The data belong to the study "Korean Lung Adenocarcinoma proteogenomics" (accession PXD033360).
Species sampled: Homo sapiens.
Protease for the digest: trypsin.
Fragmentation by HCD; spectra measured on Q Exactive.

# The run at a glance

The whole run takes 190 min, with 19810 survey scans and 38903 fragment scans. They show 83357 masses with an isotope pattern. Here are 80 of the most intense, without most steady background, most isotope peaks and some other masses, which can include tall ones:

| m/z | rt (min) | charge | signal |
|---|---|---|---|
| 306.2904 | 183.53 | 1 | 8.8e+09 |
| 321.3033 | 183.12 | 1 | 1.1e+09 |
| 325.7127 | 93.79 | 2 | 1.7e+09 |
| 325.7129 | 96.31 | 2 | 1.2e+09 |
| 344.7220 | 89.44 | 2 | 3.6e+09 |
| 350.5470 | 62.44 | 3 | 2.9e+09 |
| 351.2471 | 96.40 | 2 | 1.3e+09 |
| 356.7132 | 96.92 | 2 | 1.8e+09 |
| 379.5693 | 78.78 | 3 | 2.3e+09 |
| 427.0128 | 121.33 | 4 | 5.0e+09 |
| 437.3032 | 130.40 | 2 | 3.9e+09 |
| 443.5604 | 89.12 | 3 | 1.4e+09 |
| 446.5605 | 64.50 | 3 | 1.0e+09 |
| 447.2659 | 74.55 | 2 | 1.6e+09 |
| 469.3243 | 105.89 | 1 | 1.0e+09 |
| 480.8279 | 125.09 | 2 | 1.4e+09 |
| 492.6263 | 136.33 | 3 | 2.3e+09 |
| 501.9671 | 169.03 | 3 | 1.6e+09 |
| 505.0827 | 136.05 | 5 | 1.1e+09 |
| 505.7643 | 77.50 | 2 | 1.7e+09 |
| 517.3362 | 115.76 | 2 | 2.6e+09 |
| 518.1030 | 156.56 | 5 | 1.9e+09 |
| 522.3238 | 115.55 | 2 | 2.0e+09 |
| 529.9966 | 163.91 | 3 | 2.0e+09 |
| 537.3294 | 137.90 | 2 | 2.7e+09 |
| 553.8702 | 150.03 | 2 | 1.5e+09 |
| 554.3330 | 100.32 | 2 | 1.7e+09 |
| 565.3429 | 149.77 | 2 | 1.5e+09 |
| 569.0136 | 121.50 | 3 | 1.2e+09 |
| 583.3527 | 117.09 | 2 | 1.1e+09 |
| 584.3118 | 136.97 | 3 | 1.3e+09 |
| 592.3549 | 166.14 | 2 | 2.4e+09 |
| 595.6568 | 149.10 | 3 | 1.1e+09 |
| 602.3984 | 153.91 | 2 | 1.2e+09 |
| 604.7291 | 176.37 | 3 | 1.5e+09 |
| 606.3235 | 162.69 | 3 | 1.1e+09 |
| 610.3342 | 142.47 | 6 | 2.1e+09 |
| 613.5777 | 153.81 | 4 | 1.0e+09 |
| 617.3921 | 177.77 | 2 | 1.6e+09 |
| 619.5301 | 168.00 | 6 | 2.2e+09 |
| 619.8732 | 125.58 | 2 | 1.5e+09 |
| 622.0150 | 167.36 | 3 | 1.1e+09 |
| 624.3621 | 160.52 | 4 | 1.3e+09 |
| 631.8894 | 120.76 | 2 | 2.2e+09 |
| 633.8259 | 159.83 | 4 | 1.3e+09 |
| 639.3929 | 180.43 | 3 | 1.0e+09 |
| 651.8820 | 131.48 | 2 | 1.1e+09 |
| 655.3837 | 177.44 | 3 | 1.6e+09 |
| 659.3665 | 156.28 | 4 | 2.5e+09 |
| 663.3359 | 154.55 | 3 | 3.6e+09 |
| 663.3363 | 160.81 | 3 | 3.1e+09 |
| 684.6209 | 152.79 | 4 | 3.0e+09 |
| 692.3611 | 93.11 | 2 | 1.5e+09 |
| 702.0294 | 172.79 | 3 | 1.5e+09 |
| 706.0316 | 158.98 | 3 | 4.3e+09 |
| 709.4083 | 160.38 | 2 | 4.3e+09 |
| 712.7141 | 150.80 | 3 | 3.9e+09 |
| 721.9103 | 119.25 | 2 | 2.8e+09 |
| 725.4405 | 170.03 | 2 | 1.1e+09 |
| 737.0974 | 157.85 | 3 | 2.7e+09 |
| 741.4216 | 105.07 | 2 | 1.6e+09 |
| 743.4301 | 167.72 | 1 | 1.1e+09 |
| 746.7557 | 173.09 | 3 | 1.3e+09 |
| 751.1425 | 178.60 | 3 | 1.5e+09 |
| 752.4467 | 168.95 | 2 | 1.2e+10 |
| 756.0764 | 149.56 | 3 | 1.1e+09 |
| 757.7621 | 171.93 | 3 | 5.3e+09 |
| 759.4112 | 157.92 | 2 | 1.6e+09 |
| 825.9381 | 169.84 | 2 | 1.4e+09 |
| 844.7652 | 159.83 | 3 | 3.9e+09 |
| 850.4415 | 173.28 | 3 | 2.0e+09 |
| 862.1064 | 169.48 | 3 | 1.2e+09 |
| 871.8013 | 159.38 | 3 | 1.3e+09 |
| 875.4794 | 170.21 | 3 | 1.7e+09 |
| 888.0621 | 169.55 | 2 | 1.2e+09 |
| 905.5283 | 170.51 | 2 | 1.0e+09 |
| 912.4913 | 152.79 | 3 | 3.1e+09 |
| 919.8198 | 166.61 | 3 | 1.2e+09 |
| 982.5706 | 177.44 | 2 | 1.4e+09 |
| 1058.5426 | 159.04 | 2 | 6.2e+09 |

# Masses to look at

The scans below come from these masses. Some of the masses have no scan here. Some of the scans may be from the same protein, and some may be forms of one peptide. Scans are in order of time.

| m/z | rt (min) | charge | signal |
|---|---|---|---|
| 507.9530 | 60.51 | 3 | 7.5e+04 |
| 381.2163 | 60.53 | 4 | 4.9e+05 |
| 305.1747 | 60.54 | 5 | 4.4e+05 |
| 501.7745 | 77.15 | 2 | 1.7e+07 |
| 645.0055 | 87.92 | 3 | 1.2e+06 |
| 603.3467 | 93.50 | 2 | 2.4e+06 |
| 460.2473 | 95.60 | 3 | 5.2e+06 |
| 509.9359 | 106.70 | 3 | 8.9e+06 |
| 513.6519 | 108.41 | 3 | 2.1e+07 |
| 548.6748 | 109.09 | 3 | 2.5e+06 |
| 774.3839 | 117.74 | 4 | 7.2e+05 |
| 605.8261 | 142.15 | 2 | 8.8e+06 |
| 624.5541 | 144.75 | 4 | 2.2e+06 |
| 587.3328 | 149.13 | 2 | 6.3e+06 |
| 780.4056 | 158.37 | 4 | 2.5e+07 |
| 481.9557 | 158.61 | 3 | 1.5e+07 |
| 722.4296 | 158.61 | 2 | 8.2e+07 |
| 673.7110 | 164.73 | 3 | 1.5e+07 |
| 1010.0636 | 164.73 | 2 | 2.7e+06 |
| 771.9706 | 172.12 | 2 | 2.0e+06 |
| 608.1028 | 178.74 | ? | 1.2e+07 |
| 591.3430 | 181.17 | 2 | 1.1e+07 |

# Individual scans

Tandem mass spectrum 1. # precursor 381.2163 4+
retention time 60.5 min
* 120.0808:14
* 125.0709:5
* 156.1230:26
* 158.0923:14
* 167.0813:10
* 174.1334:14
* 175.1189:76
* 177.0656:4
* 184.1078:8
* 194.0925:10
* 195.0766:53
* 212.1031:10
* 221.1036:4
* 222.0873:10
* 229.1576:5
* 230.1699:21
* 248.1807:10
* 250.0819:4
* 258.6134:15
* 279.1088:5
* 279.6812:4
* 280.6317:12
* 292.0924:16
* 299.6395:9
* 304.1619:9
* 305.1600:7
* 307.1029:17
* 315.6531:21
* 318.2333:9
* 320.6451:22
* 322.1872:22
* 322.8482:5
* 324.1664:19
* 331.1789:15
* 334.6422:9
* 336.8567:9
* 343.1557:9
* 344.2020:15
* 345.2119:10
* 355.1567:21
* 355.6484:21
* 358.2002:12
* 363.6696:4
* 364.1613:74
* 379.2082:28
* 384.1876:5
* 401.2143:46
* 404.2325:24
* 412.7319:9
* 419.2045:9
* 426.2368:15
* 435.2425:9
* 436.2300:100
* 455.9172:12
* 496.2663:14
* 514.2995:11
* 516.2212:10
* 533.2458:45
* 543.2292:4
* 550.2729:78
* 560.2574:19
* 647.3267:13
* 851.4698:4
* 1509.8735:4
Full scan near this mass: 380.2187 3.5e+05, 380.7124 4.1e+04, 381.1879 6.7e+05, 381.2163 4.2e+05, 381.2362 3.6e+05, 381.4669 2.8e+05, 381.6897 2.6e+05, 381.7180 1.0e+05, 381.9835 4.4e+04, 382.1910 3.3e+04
Fragment ions: 175.1189 [y1], 304.1619 [y2], 401.2143 [y3], 514.2995 [y4], 404.2325 [y6^2], 229.1576 [b2^2], 358.2002 [b4^2], 336.8567 [b6^3], 158.0923 [y1-NH3], 384.1876 [y3-NH3], 496.2663 [b6-NH3^2], 230.1699 [tag ion]
Ranking:
- (tmt)-AREEHRIPER (confidence 0.99)

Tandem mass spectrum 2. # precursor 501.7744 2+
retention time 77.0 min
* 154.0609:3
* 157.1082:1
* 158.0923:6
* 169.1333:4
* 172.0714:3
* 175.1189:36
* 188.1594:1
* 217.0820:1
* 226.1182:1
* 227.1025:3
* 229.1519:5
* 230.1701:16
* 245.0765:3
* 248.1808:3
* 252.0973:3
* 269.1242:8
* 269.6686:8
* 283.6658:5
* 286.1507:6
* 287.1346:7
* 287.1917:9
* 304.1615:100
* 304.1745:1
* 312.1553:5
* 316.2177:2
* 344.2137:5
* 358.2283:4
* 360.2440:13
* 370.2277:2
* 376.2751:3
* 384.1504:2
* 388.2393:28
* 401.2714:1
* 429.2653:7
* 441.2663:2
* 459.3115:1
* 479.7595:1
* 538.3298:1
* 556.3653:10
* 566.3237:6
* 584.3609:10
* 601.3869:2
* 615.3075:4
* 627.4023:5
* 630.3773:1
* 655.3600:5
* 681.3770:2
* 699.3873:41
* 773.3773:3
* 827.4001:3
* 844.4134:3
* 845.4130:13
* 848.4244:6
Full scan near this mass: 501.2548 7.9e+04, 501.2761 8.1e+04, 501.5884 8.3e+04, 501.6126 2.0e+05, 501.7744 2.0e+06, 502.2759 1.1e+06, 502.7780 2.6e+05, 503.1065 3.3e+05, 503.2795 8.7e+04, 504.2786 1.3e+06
Fragment ions: 175.1189 [y1], 304.1615 [y2], 615.3075 [y5], 287.1917 [b1], 388.2393 [b2], 584.3609 [b4], 699.3873 [b5], 157.1082 [y1-H2O], 158.0923 [y1-NH3], 286.1507 [y2-H2O], 287.1346 [y2-NH3], 370.2277 [b2-H2O], 681.3770 [b5-H2O], 360.2440 [a2], 556.3653 [a4], 217.0820 [internal-DE-CO], 245.0765 [internal-DE], 312.1553 [internal-PVD], 230.1701 [tag ion]
Ranking:
- (tmt)-GTPVDER (confidence 0.98)

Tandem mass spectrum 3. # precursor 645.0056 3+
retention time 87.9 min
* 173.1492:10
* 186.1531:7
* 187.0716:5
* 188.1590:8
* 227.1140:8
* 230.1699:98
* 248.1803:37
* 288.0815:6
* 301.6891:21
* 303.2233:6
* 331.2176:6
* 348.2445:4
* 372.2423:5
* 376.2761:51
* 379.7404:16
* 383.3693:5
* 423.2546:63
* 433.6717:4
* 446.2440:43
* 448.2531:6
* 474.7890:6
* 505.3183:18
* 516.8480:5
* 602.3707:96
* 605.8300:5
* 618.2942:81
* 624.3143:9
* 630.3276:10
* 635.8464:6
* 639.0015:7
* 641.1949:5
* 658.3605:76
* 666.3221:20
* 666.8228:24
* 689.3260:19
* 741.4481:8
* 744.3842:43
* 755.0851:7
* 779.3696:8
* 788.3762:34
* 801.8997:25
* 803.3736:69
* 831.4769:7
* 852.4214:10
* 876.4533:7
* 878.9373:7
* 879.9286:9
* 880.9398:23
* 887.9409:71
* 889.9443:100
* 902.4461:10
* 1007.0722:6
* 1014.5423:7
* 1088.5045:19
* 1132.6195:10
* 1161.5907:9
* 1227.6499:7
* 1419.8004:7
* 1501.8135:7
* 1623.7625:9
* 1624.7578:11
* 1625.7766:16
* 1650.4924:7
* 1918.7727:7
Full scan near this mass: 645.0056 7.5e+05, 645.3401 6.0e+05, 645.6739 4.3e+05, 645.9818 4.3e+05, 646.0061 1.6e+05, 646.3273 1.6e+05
Fragment ions: 376.2761 [y1], 505.3183 [y2], 602.3707 [y3], 301.6891 [y3^2], 379.7404 [y4^2], 423.2546 [y5^2], 658.3605 [y10^2], 744.3842 [y12^2], 801.8997 [y13^2], 331.2176 [b1], 446.2440 [b2], 618.2942 [b4], 689.3260 [b5], 803.3736 [b6], 902.4461 [b7], 1088.5045 [b9], 666.3221 [b11^2], 779.3696 [b13^2], 741.4481 [y4-NH3], 1014.5423 [y7-NH3], 1227.6499 [y9-NH3], 303.2233 [a1], 639.0015 [p-H2O^3], 187.0716 [internal-DA], 288.0815 [internal-DGD], 230.1699 [tag ion], 666.8228 [b11^2 isotope]
Ranking:
- (tmt)-TDGDANVGESRPEK(tmt) (confidence 0.99)

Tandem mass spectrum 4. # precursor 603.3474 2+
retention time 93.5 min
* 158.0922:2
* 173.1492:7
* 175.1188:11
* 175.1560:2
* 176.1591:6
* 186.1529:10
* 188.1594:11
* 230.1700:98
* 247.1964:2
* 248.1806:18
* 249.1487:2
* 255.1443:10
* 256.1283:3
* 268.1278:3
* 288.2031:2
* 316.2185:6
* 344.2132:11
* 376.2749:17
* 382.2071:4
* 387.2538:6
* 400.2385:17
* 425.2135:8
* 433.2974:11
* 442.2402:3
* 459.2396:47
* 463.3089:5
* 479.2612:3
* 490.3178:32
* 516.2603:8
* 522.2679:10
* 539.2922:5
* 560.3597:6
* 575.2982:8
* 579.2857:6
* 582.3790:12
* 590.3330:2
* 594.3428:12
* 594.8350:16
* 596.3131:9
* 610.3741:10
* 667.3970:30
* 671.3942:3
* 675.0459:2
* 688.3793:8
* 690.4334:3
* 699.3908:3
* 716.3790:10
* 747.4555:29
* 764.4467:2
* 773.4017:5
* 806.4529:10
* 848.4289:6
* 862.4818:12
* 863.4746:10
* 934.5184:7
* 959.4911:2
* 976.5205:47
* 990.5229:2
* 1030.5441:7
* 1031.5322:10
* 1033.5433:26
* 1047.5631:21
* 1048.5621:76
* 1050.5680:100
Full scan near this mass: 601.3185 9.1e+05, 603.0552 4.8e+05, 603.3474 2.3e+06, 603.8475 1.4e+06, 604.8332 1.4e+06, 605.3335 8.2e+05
Fragment ions: 376.2749 [y1], 433.2974 [y2], 490.3178 [y3], 690.4334 [y5], 747.4555 [y6], 862.4818 [y7], 344.2132 [b1], 459.2396 [b2], 516.2603 [b3], 716.3790 [b5], 773.4017 [b6], 316.2185 [a1], 688.3793 [a5], 594.3428 [p-H2O^2], 594.8350 [p-NH3^2], 230.1700 [tag ion]
Ranking:
- (tmt)-NDGSIGGK(tmt) (confidence 0.99)

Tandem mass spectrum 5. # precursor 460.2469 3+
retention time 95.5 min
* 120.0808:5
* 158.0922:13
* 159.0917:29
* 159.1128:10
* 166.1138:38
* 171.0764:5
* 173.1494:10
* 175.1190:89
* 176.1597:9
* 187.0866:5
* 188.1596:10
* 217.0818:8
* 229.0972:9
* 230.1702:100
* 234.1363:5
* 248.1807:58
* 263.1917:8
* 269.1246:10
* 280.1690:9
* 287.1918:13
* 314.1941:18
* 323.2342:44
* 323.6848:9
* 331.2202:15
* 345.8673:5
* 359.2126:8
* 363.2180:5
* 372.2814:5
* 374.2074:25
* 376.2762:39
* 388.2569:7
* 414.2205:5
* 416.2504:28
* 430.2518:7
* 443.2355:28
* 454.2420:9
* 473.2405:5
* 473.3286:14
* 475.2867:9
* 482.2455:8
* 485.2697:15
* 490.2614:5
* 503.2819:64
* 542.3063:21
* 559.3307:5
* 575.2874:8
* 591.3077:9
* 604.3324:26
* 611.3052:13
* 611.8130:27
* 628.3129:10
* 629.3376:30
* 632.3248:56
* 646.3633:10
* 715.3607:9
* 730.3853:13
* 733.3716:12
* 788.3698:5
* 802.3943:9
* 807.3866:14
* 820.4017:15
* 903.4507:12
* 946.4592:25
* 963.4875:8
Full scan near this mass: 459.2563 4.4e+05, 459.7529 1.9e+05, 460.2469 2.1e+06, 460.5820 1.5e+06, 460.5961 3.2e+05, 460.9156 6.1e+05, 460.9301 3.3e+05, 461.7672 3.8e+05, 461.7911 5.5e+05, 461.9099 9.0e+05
Fragment ions: 175.1190 [y1], 331.2202 [y2], 166.1138 [y2^2], 559.3307 [y4], 280.1690 [y4^2], 646.3633 [y5], 323.6848 [y5^2], 374.2074 [y6^2], 963.4875 [y8], 482.2455 [y8^2], 416.2504 [b1], 503.2819 [b2], 632.3248 [b3], 733.3716 [b4], 820.4017 [b5], 158.0922 [y1-NH3], 314.1941 [y2-NH3], 443.2355 [y3-NH3], 542.3063 [y4-NH3], 629.3376 [y5-NH3], 730.3853 [y6-NH3], 946.4592 [y8-NH3], 473.2405 [y8-H2O^2], 485.2697 [b2-H2O], 715.3607 [b4-H2O], 802.3943 [b5-H2O], 388.2569 [a1], 475.2867 [a2], 604.3324 [a3], 454.2420 [p-H2O^3], 217.0818 [internal-SE], 159.0917 [imm. W], 230.1702 [tag ion]
Ranking:
- (tmt)-WSETSVERR (confidence 0.99)

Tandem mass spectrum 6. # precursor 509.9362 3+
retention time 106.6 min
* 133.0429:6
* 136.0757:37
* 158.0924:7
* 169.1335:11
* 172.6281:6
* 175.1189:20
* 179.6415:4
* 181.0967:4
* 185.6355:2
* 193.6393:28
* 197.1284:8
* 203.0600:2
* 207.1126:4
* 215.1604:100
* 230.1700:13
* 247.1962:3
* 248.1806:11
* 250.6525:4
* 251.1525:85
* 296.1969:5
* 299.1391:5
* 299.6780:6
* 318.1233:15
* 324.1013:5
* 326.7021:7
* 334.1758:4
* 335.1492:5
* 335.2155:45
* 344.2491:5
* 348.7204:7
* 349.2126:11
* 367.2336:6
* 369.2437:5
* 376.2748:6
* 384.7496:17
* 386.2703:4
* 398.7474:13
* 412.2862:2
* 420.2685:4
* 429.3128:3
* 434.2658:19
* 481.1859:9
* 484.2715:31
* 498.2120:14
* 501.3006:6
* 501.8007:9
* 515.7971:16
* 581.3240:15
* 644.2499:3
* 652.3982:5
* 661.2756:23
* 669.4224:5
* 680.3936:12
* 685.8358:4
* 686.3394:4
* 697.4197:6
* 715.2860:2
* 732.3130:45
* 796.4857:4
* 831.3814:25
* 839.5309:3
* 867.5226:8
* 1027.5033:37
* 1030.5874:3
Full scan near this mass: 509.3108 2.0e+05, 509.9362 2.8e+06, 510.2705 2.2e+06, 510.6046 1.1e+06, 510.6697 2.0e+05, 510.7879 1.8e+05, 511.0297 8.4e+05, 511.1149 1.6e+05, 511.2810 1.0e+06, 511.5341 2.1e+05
Fragment ions: 175.1189 [y1], 335.1492 [y2], 498.2120 [y3], 661.2756 [y4], 732.3130 [y5], 831.3814 [y6], 1027.5033 [y8], 386.2703 [b1], 193.6393 [b1^2], 501.3006 [b2], 251.1525 [b2^2], 299.6780 [b3^2], 697.4197 [b4], 349.2126 [b4^2], 796.4857 [b5], 398.7474 [b5^2], 867.5226 [b6], 434.2658 [b6^2], 1030.5874 [b7], 515.7971 [b7^2], 158.0924 [y1-NH3], 318.1233 [y2-NH3], 481.1859 [y3-NH3], 644.2499 [y4-NH3], 715.2860 [y5-NH3], 484.2715 [b2-NH3], 581.3240 [b3-NH3], 680.3936 [b4-NH3], 669.4224 [a4], 839.5309 [a6], 169.1335 [internal-PV-CO], 197.1284 [internal-PV], 296.1969 [internal-PVV], 324.1013 [internal-YC(cam)], 334.1758 [internal-VAY], 367.2336 [internal-PVVA], 133.0429 [imm. C(cam)], 136.0757 [imm. Y], 230.1700 [tag ion]
Ranking:
- (tmt)-RDPVVAYYC(cam)R (confidence 0.99)

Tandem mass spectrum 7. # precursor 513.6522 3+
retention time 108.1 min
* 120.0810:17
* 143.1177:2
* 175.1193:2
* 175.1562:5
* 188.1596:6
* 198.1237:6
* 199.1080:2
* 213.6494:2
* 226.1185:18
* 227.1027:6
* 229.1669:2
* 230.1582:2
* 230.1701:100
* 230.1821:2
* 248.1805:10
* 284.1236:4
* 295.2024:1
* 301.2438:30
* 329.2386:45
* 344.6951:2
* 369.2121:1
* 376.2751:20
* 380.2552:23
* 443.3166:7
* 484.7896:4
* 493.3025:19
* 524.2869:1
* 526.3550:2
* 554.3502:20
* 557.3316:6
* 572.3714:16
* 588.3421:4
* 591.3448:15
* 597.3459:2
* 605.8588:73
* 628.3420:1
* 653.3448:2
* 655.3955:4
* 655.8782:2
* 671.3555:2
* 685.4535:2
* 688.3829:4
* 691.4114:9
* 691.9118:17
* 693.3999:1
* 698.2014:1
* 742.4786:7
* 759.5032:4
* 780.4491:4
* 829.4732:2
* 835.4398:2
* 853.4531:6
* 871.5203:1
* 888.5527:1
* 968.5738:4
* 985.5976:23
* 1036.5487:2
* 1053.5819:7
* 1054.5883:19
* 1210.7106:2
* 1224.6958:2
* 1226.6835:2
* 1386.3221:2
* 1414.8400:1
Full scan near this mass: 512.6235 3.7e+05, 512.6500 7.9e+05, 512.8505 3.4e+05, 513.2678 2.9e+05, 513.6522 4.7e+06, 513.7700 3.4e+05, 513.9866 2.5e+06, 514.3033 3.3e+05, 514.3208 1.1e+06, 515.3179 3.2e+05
Fragment ions: 376.2751 [y1], 295.2024 [y3^2], 759.5032 [y5], 380.2552 [y5^2], 888.5527 [y6], 985.5976 [y7], 493.3025 [y7^2], 557.3316 [y8^2], 1210.7106 [y9], 605.8588 [y9^2], 329.2386 [b1], 554.3502 [b3], 780.4491 [b5], 572.3714 [y3-NH3], 685.4535 [y4-NH3], 742.4786 [y5-NH3], 871.5203 [y6-NH3], 968.5738 [y7-NH3], 484.7896 [y7-NH3^2], 597.3459 [y9-NH3^2], 301.2438 [a1], 526.3550 [a3], 198.1237 [internal-PQ-CO], 199.1080 [internal-PE-CO], 226.1185 [internal-PQ], 227.1027 [internal-PE], 284.1236 [internal-PEG], 230.1701 [tag ion]
Ranking:
- (tmt)-VPQPEGLGRK(tmt) (confidence 0.99)

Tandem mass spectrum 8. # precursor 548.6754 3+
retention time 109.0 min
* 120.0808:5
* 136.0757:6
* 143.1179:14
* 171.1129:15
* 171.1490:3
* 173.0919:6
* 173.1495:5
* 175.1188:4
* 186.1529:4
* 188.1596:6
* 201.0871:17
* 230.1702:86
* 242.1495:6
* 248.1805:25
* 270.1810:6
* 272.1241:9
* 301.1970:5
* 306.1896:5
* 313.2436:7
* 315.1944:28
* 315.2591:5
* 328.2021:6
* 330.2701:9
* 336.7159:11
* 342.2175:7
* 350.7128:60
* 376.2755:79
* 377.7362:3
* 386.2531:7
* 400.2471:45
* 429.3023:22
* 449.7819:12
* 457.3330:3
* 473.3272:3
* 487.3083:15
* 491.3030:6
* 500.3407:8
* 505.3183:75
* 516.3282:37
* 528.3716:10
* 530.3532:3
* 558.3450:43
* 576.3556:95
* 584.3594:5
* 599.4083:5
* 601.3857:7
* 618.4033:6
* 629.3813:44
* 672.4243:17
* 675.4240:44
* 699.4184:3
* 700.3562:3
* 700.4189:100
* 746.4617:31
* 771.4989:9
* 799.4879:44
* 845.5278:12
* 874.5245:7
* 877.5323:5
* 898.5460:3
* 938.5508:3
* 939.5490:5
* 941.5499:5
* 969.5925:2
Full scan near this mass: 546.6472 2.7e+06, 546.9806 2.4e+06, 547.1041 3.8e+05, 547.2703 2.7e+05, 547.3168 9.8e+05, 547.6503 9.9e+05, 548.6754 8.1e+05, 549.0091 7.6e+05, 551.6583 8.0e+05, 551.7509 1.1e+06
Fragment ions: 376.2755 [y1], 505.3183 [y2], 576.3556 [y3], 675.4240 [y4], 746.4617 [y5], 845.5278 [y6], 429.3023 [b2], 558.3450 [b3], 629.3813 [b4], 315.1944 [b4^2], 700.4189 [b5], 350.7128 [b5^2], 799.4879 [b6], 400.2471 [b6^2], 449.7819 [b7^2], 969.5925 [b8], 487.3083 [y2-H2O], 306.1896 [b4-H2O^2], 330.2701 [a1], 530.3532 [a3], 601.3857 [a4], 672.4243 [a5], 143.1179 [internal-AV-CO], 171.1129 [internal-AV], 173.0919 [internal-AE-CO], 201.0871 [internal-AE], 242.1495 [internal-AAV], 270.1810 [internal-AVV], 272.1241 [internal-AEA], 230.1702 [tag ion]
Ranking:
- K(tmt)AEAAVVAVAEK(tmt) (confidence 0.95)

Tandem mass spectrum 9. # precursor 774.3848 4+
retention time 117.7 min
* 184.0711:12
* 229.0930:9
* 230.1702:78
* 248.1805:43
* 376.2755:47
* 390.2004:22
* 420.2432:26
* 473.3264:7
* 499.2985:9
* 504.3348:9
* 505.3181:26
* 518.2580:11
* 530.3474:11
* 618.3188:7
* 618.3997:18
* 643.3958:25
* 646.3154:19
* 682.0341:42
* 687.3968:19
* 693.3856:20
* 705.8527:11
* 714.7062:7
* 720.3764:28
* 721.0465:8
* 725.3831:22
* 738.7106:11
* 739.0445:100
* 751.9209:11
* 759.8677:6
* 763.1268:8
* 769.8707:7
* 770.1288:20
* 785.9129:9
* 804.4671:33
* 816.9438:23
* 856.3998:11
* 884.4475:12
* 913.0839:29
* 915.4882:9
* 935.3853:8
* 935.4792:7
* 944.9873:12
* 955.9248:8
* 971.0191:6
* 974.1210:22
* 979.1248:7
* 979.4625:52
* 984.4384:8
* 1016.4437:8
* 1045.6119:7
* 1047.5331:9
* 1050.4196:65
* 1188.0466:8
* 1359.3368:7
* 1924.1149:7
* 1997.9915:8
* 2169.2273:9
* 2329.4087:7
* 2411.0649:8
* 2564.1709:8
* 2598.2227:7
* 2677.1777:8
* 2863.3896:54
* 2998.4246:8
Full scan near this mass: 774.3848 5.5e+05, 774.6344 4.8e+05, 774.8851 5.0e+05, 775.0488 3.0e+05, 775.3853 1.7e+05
Fragment ions: 376.2755 [y1], 505.3181 [y2], 618.3997 [y3], 804.4671 [y5], 1045.6119 [y7], 687.3968 [y10^2], 751.9209 [y11^2], 682.0341 [y15^3], 720.3764 [y16^3], 390.2004 [b1], 518.2580 [b2], 646.3154 [b3], 935.3853 [b5], 1050.4196 [b6], 915.4882 [y6-NH3], 1016.4437 [b14-NH3^2], 618.3188 [a3], 769.8707 [p-NH3^4], 499.2985 [internal-TRLQ], 230.1702 [tag ion]
Ranking:
- (tmt)-C(cam)QQC(cam)EDQQREEATRLQGELEK(tmt) with an M+1 precursor (confidence 0.99)

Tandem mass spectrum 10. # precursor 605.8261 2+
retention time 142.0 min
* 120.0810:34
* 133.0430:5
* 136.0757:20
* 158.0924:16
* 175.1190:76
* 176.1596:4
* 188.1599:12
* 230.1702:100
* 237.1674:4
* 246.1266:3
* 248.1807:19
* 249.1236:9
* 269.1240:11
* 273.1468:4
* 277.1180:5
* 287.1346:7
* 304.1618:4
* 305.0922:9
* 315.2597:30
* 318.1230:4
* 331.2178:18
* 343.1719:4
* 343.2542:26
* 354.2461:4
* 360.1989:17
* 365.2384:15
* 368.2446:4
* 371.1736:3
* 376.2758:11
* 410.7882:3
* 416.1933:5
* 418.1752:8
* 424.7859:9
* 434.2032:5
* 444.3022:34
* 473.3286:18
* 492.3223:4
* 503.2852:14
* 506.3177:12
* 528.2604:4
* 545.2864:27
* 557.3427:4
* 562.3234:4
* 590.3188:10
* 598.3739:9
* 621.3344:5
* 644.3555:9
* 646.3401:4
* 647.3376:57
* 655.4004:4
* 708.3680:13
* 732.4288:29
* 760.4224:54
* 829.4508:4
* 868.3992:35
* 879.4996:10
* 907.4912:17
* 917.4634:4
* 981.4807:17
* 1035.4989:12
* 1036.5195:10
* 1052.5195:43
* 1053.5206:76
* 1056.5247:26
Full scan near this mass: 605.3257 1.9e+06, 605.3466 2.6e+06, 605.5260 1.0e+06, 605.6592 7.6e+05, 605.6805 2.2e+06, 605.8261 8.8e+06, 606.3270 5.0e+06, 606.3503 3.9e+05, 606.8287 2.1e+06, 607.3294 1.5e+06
Fragment ions: 175.1190 [y1], 304.1618 [y2], 621.3344 [y5], 708.3680 [y6], 868.3992 [y7], 343.2542 [b1], 503.2852 [b2], 590.3188 [b3], 647.3376 [b4], 760.4224 [b5], 907.4912 [b6], 158.0924 [y1-NH3], 287.1346 [y2-NH3], 434.2032 [y3-NH3], 315.2597 [a1], 562.3234 [a3], 732.4288 [a5], 879.4996 [a6], 305.0922 [internal-C(cam)SG], 418.1752 [internal-C(cam)SGL], 120.0810 [imm. F], 133.0430 [imm. C(cam)], 230.1702 [tag ion]
Ranking:
- (tmt)-LC(cam)SGLFER (confidence 0.99)

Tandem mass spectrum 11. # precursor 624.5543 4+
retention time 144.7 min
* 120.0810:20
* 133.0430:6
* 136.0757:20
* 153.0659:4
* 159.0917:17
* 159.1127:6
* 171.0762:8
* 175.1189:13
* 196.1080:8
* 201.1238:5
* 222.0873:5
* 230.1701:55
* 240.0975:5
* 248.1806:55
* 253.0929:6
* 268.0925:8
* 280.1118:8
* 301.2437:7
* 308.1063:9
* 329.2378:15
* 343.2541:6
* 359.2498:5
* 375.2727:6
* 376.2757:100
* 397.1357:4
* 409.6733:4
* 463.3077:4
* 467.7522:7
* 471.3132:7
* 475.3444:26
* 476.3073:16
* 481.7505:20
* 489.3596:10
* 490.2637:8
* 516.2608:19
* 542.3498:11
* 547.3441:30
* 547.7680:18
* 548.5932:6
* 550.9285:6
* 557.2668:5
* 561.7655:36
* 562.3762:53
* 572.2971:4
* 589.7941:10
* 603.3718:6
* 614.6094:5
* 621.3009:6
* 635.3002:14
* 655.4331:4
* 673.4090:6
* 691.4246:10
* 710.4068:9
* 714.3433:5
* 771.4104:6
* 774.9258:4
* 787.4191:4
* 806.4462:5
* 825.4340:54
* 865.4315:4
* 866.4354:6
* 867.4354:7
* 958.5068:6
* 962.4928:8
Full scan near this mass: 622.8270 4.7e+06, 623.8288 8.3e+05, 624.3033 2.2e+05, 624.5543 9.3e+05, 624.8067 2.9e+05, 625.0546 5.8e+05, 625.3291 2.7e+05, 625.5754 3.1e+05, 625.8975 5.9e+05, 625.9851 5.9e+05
Fragment ions: 376.2757 [y1], 475.3444 [y2], 562.3762 [y3], 691.4246 [y4], 806.4462 [y5], 329.2378 [b1], 476.3073 [b2], 547.3441 [b3], 710.4068 [b4], 825.4340 [b5], 962.4928 [b6], 481.7505 [b6^2], 561.7655 [b7^2], 635.3002 [b8^2], 359.2498 [y1-NH3], 673.4090 [y4-H2O], 301.2437 [a1], 253.0929 [internal-DH], 280.1118 [internal-C(cam)F-CO], 308.1063 [internal-C(cam)F], 120.0810 [imm. F], 133.0430 [imm. C(cam)], 136.0757 [imm. Y], 159.0917 [imm. W], 230.1701 [tag ion]
Ranking:
- (tmt)-VFAYDHC(cam)FWSM(ox)DESVK(tmt) (confidence 0.90)

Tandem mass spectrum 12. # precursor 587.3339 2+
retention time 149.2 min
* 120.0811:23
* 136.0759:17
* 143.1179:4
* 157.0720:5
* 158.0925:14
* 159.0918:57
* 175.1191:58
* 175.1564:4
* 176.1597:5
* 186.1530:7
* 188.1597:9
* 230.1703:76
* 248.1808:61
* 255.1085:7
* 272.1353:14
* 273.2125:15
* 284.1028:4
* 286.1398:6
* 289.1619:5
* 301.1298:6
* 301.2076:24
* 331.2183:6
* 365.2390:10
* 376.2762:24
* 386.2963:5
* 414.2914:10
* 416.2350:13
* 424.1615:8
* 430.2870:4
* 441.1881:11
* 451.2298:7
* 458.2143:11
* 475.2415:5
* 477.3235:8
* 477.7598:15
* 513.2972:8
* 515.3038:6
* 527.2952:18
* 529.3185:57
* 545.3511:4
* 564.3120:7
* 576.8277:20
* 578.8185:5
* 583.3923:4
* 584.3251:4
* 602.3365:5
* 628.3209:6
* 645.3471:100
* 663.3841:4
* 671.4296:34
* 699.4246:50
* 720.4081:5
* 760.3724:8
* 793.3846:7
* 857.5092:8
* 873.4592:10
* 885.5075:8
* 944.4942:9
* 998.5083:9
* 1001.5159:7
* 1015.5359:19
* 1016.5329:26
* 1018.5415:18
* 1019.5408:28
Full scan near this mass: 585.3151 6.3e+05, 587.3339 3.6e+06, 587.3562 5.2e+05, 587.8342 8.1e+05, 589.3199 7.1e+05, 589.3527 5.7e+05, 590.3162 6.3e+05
Fragment ions: 175.1191 [y1], 289.1619 [y2], 475.2415 [y3], 645.3471 [y5], 760.3724 [y6], 873.4592 [y7], 301.2076 [b1], 414.2914 [b2], 529.3185 [b3], 699.4246 [b5], 885.5075 [b6], 158.0925 [y1-NH3], 272.1353 [y2-NH3], 458.2143 [y3-NH3], 628.3209 [y5-NH3], 273.2125 [a1], 386.2963 [a2], 671.4296 [a5], 857.5092 [a6], 578.8185 [p-NH3^2], 286.1398 [internal-LDG], 301.1298 [internal-WN], 159.0918 [imm. W], 230.1703 [tag ion]
Ranking:
- (tmt)-ALDGLWNR (confidence 0.99)

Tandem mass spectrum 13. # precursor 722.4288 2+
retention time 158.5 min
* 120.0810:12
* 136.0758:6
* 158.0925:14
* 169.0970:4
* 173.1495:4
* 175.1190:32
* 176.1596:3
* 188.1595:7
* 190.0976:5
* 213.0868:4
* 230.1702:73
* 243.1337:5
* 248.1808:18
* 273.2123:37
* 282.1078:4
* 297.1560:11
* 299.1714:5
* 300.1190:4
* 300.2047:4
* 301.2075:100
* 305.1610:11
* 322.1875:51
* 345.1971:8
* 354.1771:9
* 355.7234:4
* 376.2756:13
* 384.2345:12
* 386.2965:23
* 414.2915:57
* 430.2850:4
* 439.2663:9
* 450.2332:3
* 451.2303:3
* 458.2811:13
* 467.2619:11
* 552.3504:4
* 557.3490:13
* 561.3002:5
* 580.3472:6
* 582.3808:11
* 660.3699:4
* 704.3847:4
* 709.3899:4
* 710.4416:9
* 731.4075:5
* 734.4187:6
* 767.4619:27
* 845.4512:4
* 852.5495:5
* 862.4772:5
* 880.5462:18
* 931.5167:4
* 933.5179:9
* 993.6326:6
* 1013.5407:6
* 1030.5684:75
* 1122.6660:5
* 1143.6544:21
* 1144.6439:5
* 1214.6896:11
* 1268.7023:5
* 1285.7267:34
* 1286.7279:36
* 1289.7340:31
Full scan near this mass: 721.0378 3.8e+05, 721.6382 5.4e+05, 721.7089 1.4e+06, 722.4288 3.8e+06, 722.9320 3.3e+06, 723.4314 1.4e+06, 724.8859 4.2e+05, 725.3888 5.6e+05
Fragment ions: 175.1190 [y1], 322.1875 [y2], 451.2303 [y3], 734.4187 [y6], 862.4772 [y7], 933.5179 [y8], 467.2619 [y8^2], 1030.5684 [y9], 1143.6544 [y10], 301.2075 [b1], 414.2915 [b2], 582.3808 [b4], 710.4416 [b5], 767.4619 [b6], 880.5462 [b7], 993.6326 [b8], 1122.6660 [b9], 158.0925 [y1-NH3], 305.1610 [y2-NH3], 660.3699 [y5-NH3], 845.4512 [y7-NH3], 1013.5407 [y9-NH3], 273.2123 [a1], 386.2965 [a2], 852.5495 [a7], 169.0970 [internal-PA], 243.1337 [internal-IE], 297.1560 [internal-PAQ], 299.1714 [internal-QGL], 354.1771 [internal-PAQG], 580.3472 [internal-PAQGLI], 120.0810 [imm. F], 230.1702 [tag ion]
Ranking:
- (tmt)-ALPAQGLIEFR (confidence 0.99)

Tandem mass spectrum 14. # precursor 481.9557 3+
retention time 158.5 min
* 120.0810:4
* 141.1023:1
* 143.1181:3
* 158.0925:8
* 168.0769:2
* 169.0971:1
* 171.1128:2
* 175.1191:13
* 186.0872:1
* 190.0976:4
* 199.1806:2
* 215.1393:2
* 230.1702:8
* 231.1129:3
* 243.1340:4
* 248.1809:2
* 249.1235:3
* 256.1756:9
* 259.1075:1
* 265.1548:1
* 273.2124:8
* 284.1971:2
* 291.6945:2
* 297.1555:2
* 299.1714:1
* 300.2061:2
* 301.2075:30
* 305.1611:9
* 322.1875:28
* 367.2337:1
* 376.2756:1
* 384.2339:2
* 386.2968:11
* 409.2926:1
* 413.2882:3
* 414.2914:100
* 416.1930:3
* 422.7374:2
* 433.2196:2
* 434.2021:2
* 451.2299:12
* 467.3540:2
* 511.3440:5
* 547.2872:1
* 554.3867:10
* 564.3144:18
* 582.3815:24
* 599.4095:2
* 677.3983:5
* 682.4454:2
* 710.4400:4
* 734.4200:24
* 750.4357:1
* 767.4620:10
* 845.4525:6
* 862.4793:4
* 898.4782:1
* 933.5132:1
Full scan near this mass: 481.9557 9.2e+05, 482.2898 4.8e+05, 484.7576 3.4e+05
Same neutral mass as scan 13, at another charge and at about the same time. Shared peaks include that scan's b5, b6, y1, y2, y3, y6, y7 and y8.
Fragment ions: 175.1191 [y1], 322.1875 [y2], 451.2299 [y3], 564.3144 [y4], 677.3983 [y5], 734.4200 [y6], 862.4793 [y7], 933.5132 [y8], 301.2075 [b1], 414.2914 [b2], 511.3440 [b3], 582.3815 [b4], 710.4400 [b5], 767.4620 [b6], 158.0925 [y1-NH3], 305.1611 [y2-NH3], 433.2196 [y3-H2O], 434.2021 [y3-NH3], 547.2872 [y4-NH3], 845.4525 [y7-NH3], 422.7374 [y7-H2O^2], 750.4357 [b6-NH3], 273.2124 [a1], 386.2968 [a2], 554.3867 [a4], 682.4454 [a5], 141.1023 [internal-PA-CO], 143.1181 [internal-GL-CO], 169.0971 [internal-PA], 171.1128 [internal-GL], 186.0872 [internal-QG], 215.1393 [internal-IE-CO], 243.1340 [internal-IE], 284.1971 [internal-GLI], 297.1555 [internal-PAQ], 299.1714 [internal-QGL], 120.0810 [imm. F], 230.1702 [tag ion]
Ranking:
- (tmt)-ALPAQGLIEFR (confidence 0.99)

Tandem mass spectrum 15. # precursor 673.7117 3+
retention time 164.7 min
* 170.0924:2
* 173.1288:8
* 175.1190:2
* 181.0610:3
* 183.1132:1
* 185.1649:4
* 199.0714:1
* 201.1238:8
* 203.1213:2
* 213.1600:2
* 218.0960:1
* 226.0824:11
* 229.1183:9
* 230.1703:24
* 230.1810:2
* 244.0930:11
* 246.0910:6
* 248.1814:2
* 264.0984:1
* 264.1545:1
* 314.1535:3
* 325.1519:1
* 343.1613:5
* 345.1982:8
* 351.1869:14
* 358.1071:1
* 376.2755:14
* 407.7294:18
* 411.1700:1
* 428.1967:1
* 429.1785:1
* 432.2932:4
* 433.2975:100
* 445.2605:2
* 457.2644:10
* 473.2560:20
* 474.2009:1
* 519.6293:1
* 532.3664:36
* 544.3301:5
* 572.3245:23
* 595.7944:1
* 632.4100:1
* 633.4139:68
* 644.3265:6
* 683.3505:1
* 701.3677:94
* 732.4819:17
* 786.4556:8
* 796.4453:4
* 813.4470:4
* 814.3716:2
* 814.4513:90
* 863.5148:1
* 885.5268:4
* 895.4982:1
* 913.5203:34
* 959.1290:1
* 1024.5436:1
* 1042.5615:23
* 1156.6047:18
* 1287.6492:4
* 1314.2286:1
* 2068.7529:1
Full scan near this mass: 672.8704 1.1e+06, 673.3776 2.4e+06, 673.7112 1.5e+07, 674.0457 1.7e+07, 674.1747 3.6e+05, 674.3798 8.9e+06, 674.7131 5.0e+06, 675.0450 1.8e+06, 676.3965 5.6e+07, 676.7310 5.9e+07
Fragment ions: 376.2755 [y1], 433.2975 [y2], 532.3664 [y3], 633.4139 [y4], 732.4819 [y5], 863.5148 [y6], 345.1982 [b1], 473.2560 [b2], 572.3245 [b3], 701.3677 [b4], 814.4513 [b5], 913.5203 [b6], 1042.5615 [b7], 1156.6047 [b8], 1287.6492 [b9], 683.3505 [b4-H2O], 796.4453 [b5-H2O], 1024.5436 [b7-H2O], 445.2605 [a2], 544.3301 [a3], 786.4556 [a5], 885.5268 [a6], 173.1288 [internal-VT-CO], 183.1132 [internal-VT-H2O], 185.1649 [internal-LV-CO], 201.1238 [internal-VT], 213.1600 [internal-LV], 218.0960 [internal-NM-CO], 226.0824 [internal-EN-H2O], 229.1183 [internal-VE], 244.0930 [internal-EN], 246.0910 [internal-NM], 325.1519 [internal-VEN-H2O], 343.1613 [internal-VEN], 474.2009 [internal-VENM], 230.1703 [tag ion]
Ranking:
- (tmt)-DQVELVENMVTVGK(tmt) (confidence 0.99)

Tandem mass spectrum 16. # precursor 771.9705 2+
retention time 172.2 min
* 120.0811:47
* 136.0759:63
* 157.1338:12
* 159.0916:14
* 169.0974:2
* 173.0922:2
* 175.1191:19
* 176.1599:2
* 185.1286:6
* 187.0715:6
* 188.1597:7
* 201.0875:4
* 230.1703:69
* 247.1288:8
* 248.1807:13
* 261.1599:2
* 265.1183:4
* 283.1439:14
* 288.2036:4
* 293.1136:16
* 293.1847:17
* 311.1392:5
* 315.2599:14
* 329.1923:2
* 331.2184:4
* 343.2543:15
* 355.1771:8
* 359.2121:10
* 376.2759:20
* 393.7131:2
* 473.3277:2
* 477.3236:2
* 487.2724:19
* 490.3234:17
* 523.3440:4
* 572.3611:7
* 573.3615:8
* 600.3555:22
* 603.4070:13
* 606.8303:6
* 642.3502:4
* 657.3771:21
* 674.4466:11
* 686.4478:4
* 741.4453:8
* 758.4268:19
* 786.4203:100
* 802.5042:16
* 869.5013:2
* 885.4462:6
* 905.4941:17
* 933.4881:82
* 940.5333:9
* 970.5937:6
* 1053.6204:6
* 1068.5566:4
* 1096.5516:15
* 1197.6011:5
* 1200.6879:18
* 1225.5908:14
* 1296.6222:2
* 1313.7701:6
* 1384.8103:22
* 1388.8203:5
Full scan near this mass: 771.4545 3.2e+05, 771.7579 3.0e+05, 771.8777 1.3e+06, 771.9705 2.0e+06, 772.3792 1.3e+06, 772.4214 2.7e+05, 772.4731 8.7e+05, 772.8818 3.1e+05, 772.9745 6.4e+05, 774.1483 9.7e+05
Fragment ions: 175.1191 [y1], 288.2036 [y2], 741.4453 [y6], 869.5013 [y7], 940.5333 [y8], 1053.6204 [y9], 1200.6879 [y10], 343.2543 [b1], 490.3234 [b2], 603.4070 [b3], 674.4466 [b4], 802.5042 [b5], 970.5937 [b7], 315.2599 [a1], 355.1771 [internal-PAW], 120.0811 [imm. F], 159.0916 [imm. W], 230.1703 [tag ion]
Ranking:
- (tmt)-IFIAQPAWVLR (confidence 0.99)

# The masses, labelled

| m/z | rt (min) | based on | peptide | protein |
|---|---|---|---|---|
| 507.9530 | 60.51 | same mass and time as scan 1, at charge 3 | (tmt)-AREEHRIPER | ITIH3 |
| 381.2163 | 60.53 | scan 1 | (tmt)-AREEHRIPER | ITIH3 |
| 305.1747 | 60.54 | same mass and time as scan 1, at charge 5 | (tmt)-AREEHRIPER | ITIH3 |
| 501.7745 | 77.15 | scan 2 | (tmt)-GTPVDER | KIF13B |
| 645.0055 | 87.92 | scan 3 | (tmt)-TDGDANVGESRPEK(tmt) | ITIH3 |
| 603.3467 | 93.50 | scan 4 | (tmt)-NDGSIGGK(tmt) | KIF13B |
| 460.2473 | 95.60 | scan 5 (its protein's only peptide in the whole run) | (tmt)-WSETSVERR | TM9SF1 (rests on one peptide) |
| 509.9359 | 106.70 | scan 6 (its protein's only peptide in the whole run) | (tmt)-RDPVVAYYC(cam)R | VTA1 (rests on one peptide) |
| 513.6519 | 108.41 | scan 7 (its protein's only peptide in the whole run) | (tmt)-VPQPEGLGRK(tmt) | PLEC (rests on one peptide) |
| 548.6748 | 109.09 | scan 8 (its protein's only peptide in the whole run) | K(tmt)AEAAVVAVAEK(tmt) | SELENOH (rests on one peptide) |
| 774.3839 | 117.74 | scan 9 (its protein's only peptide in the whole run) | (tmt)-C(cam)QQC(cam)EDQQREEATRLQGELEK(tmt) with an M+1 precursor | SLMAP (rests on one peptide) |
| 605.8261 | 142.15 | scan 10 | (tmt)-LC(cam)SGLFER | KIF13B |
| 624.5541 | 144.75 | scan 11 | (tmt)-VFAYDHC(cam)FWSM(ox)DESVK(tmt) | KIF13B |
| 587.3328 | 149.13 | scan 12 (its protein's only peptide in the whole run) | (tmt)-ALDGLWNR | H6PD (rests on one peptide) |
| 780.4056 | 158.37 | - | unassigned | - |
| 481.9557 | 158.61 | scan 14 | (tmt)-ALPAQGLIEFR | PURA (or a close relative) |
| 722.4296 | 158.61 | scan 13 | (tmt)-ALPAQGLIEFR | PURA (or a close relative) |
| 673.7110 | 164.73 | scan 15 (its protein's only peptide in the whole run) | (tmt)-DQVELVENMVTVGK(tmt) | HINT3 (rests on one peptide) |
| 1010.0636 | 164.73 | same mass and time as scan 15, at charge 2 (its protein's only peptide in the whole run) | (tmt)-DQVELVENMVTVGK(tmt) | HINT3 (rests on one peptide) |
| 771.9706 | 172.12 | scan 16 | (tmt)-IFIAQPAWVLR | DNAJC13 |
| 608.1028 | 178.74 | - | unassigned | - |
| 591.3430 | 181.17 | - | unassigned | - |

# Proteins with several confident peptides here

- Scans 1 and 3: 2 peptides of Inter-alpha-trypsin inhibitor heavy chain H3 (ITIH3, Q06033). These scans cover residues 376-385 and 394-407 of its 890 residues.
- Scans 2, 4, 10 and 11: 4 peptides of Kinesin-like protein KIF13B (KIF13B, Q9NQT8). These scans cover residues 55-70, 126-133, 1240-1246 and 1742-1749 of its 1826 residues.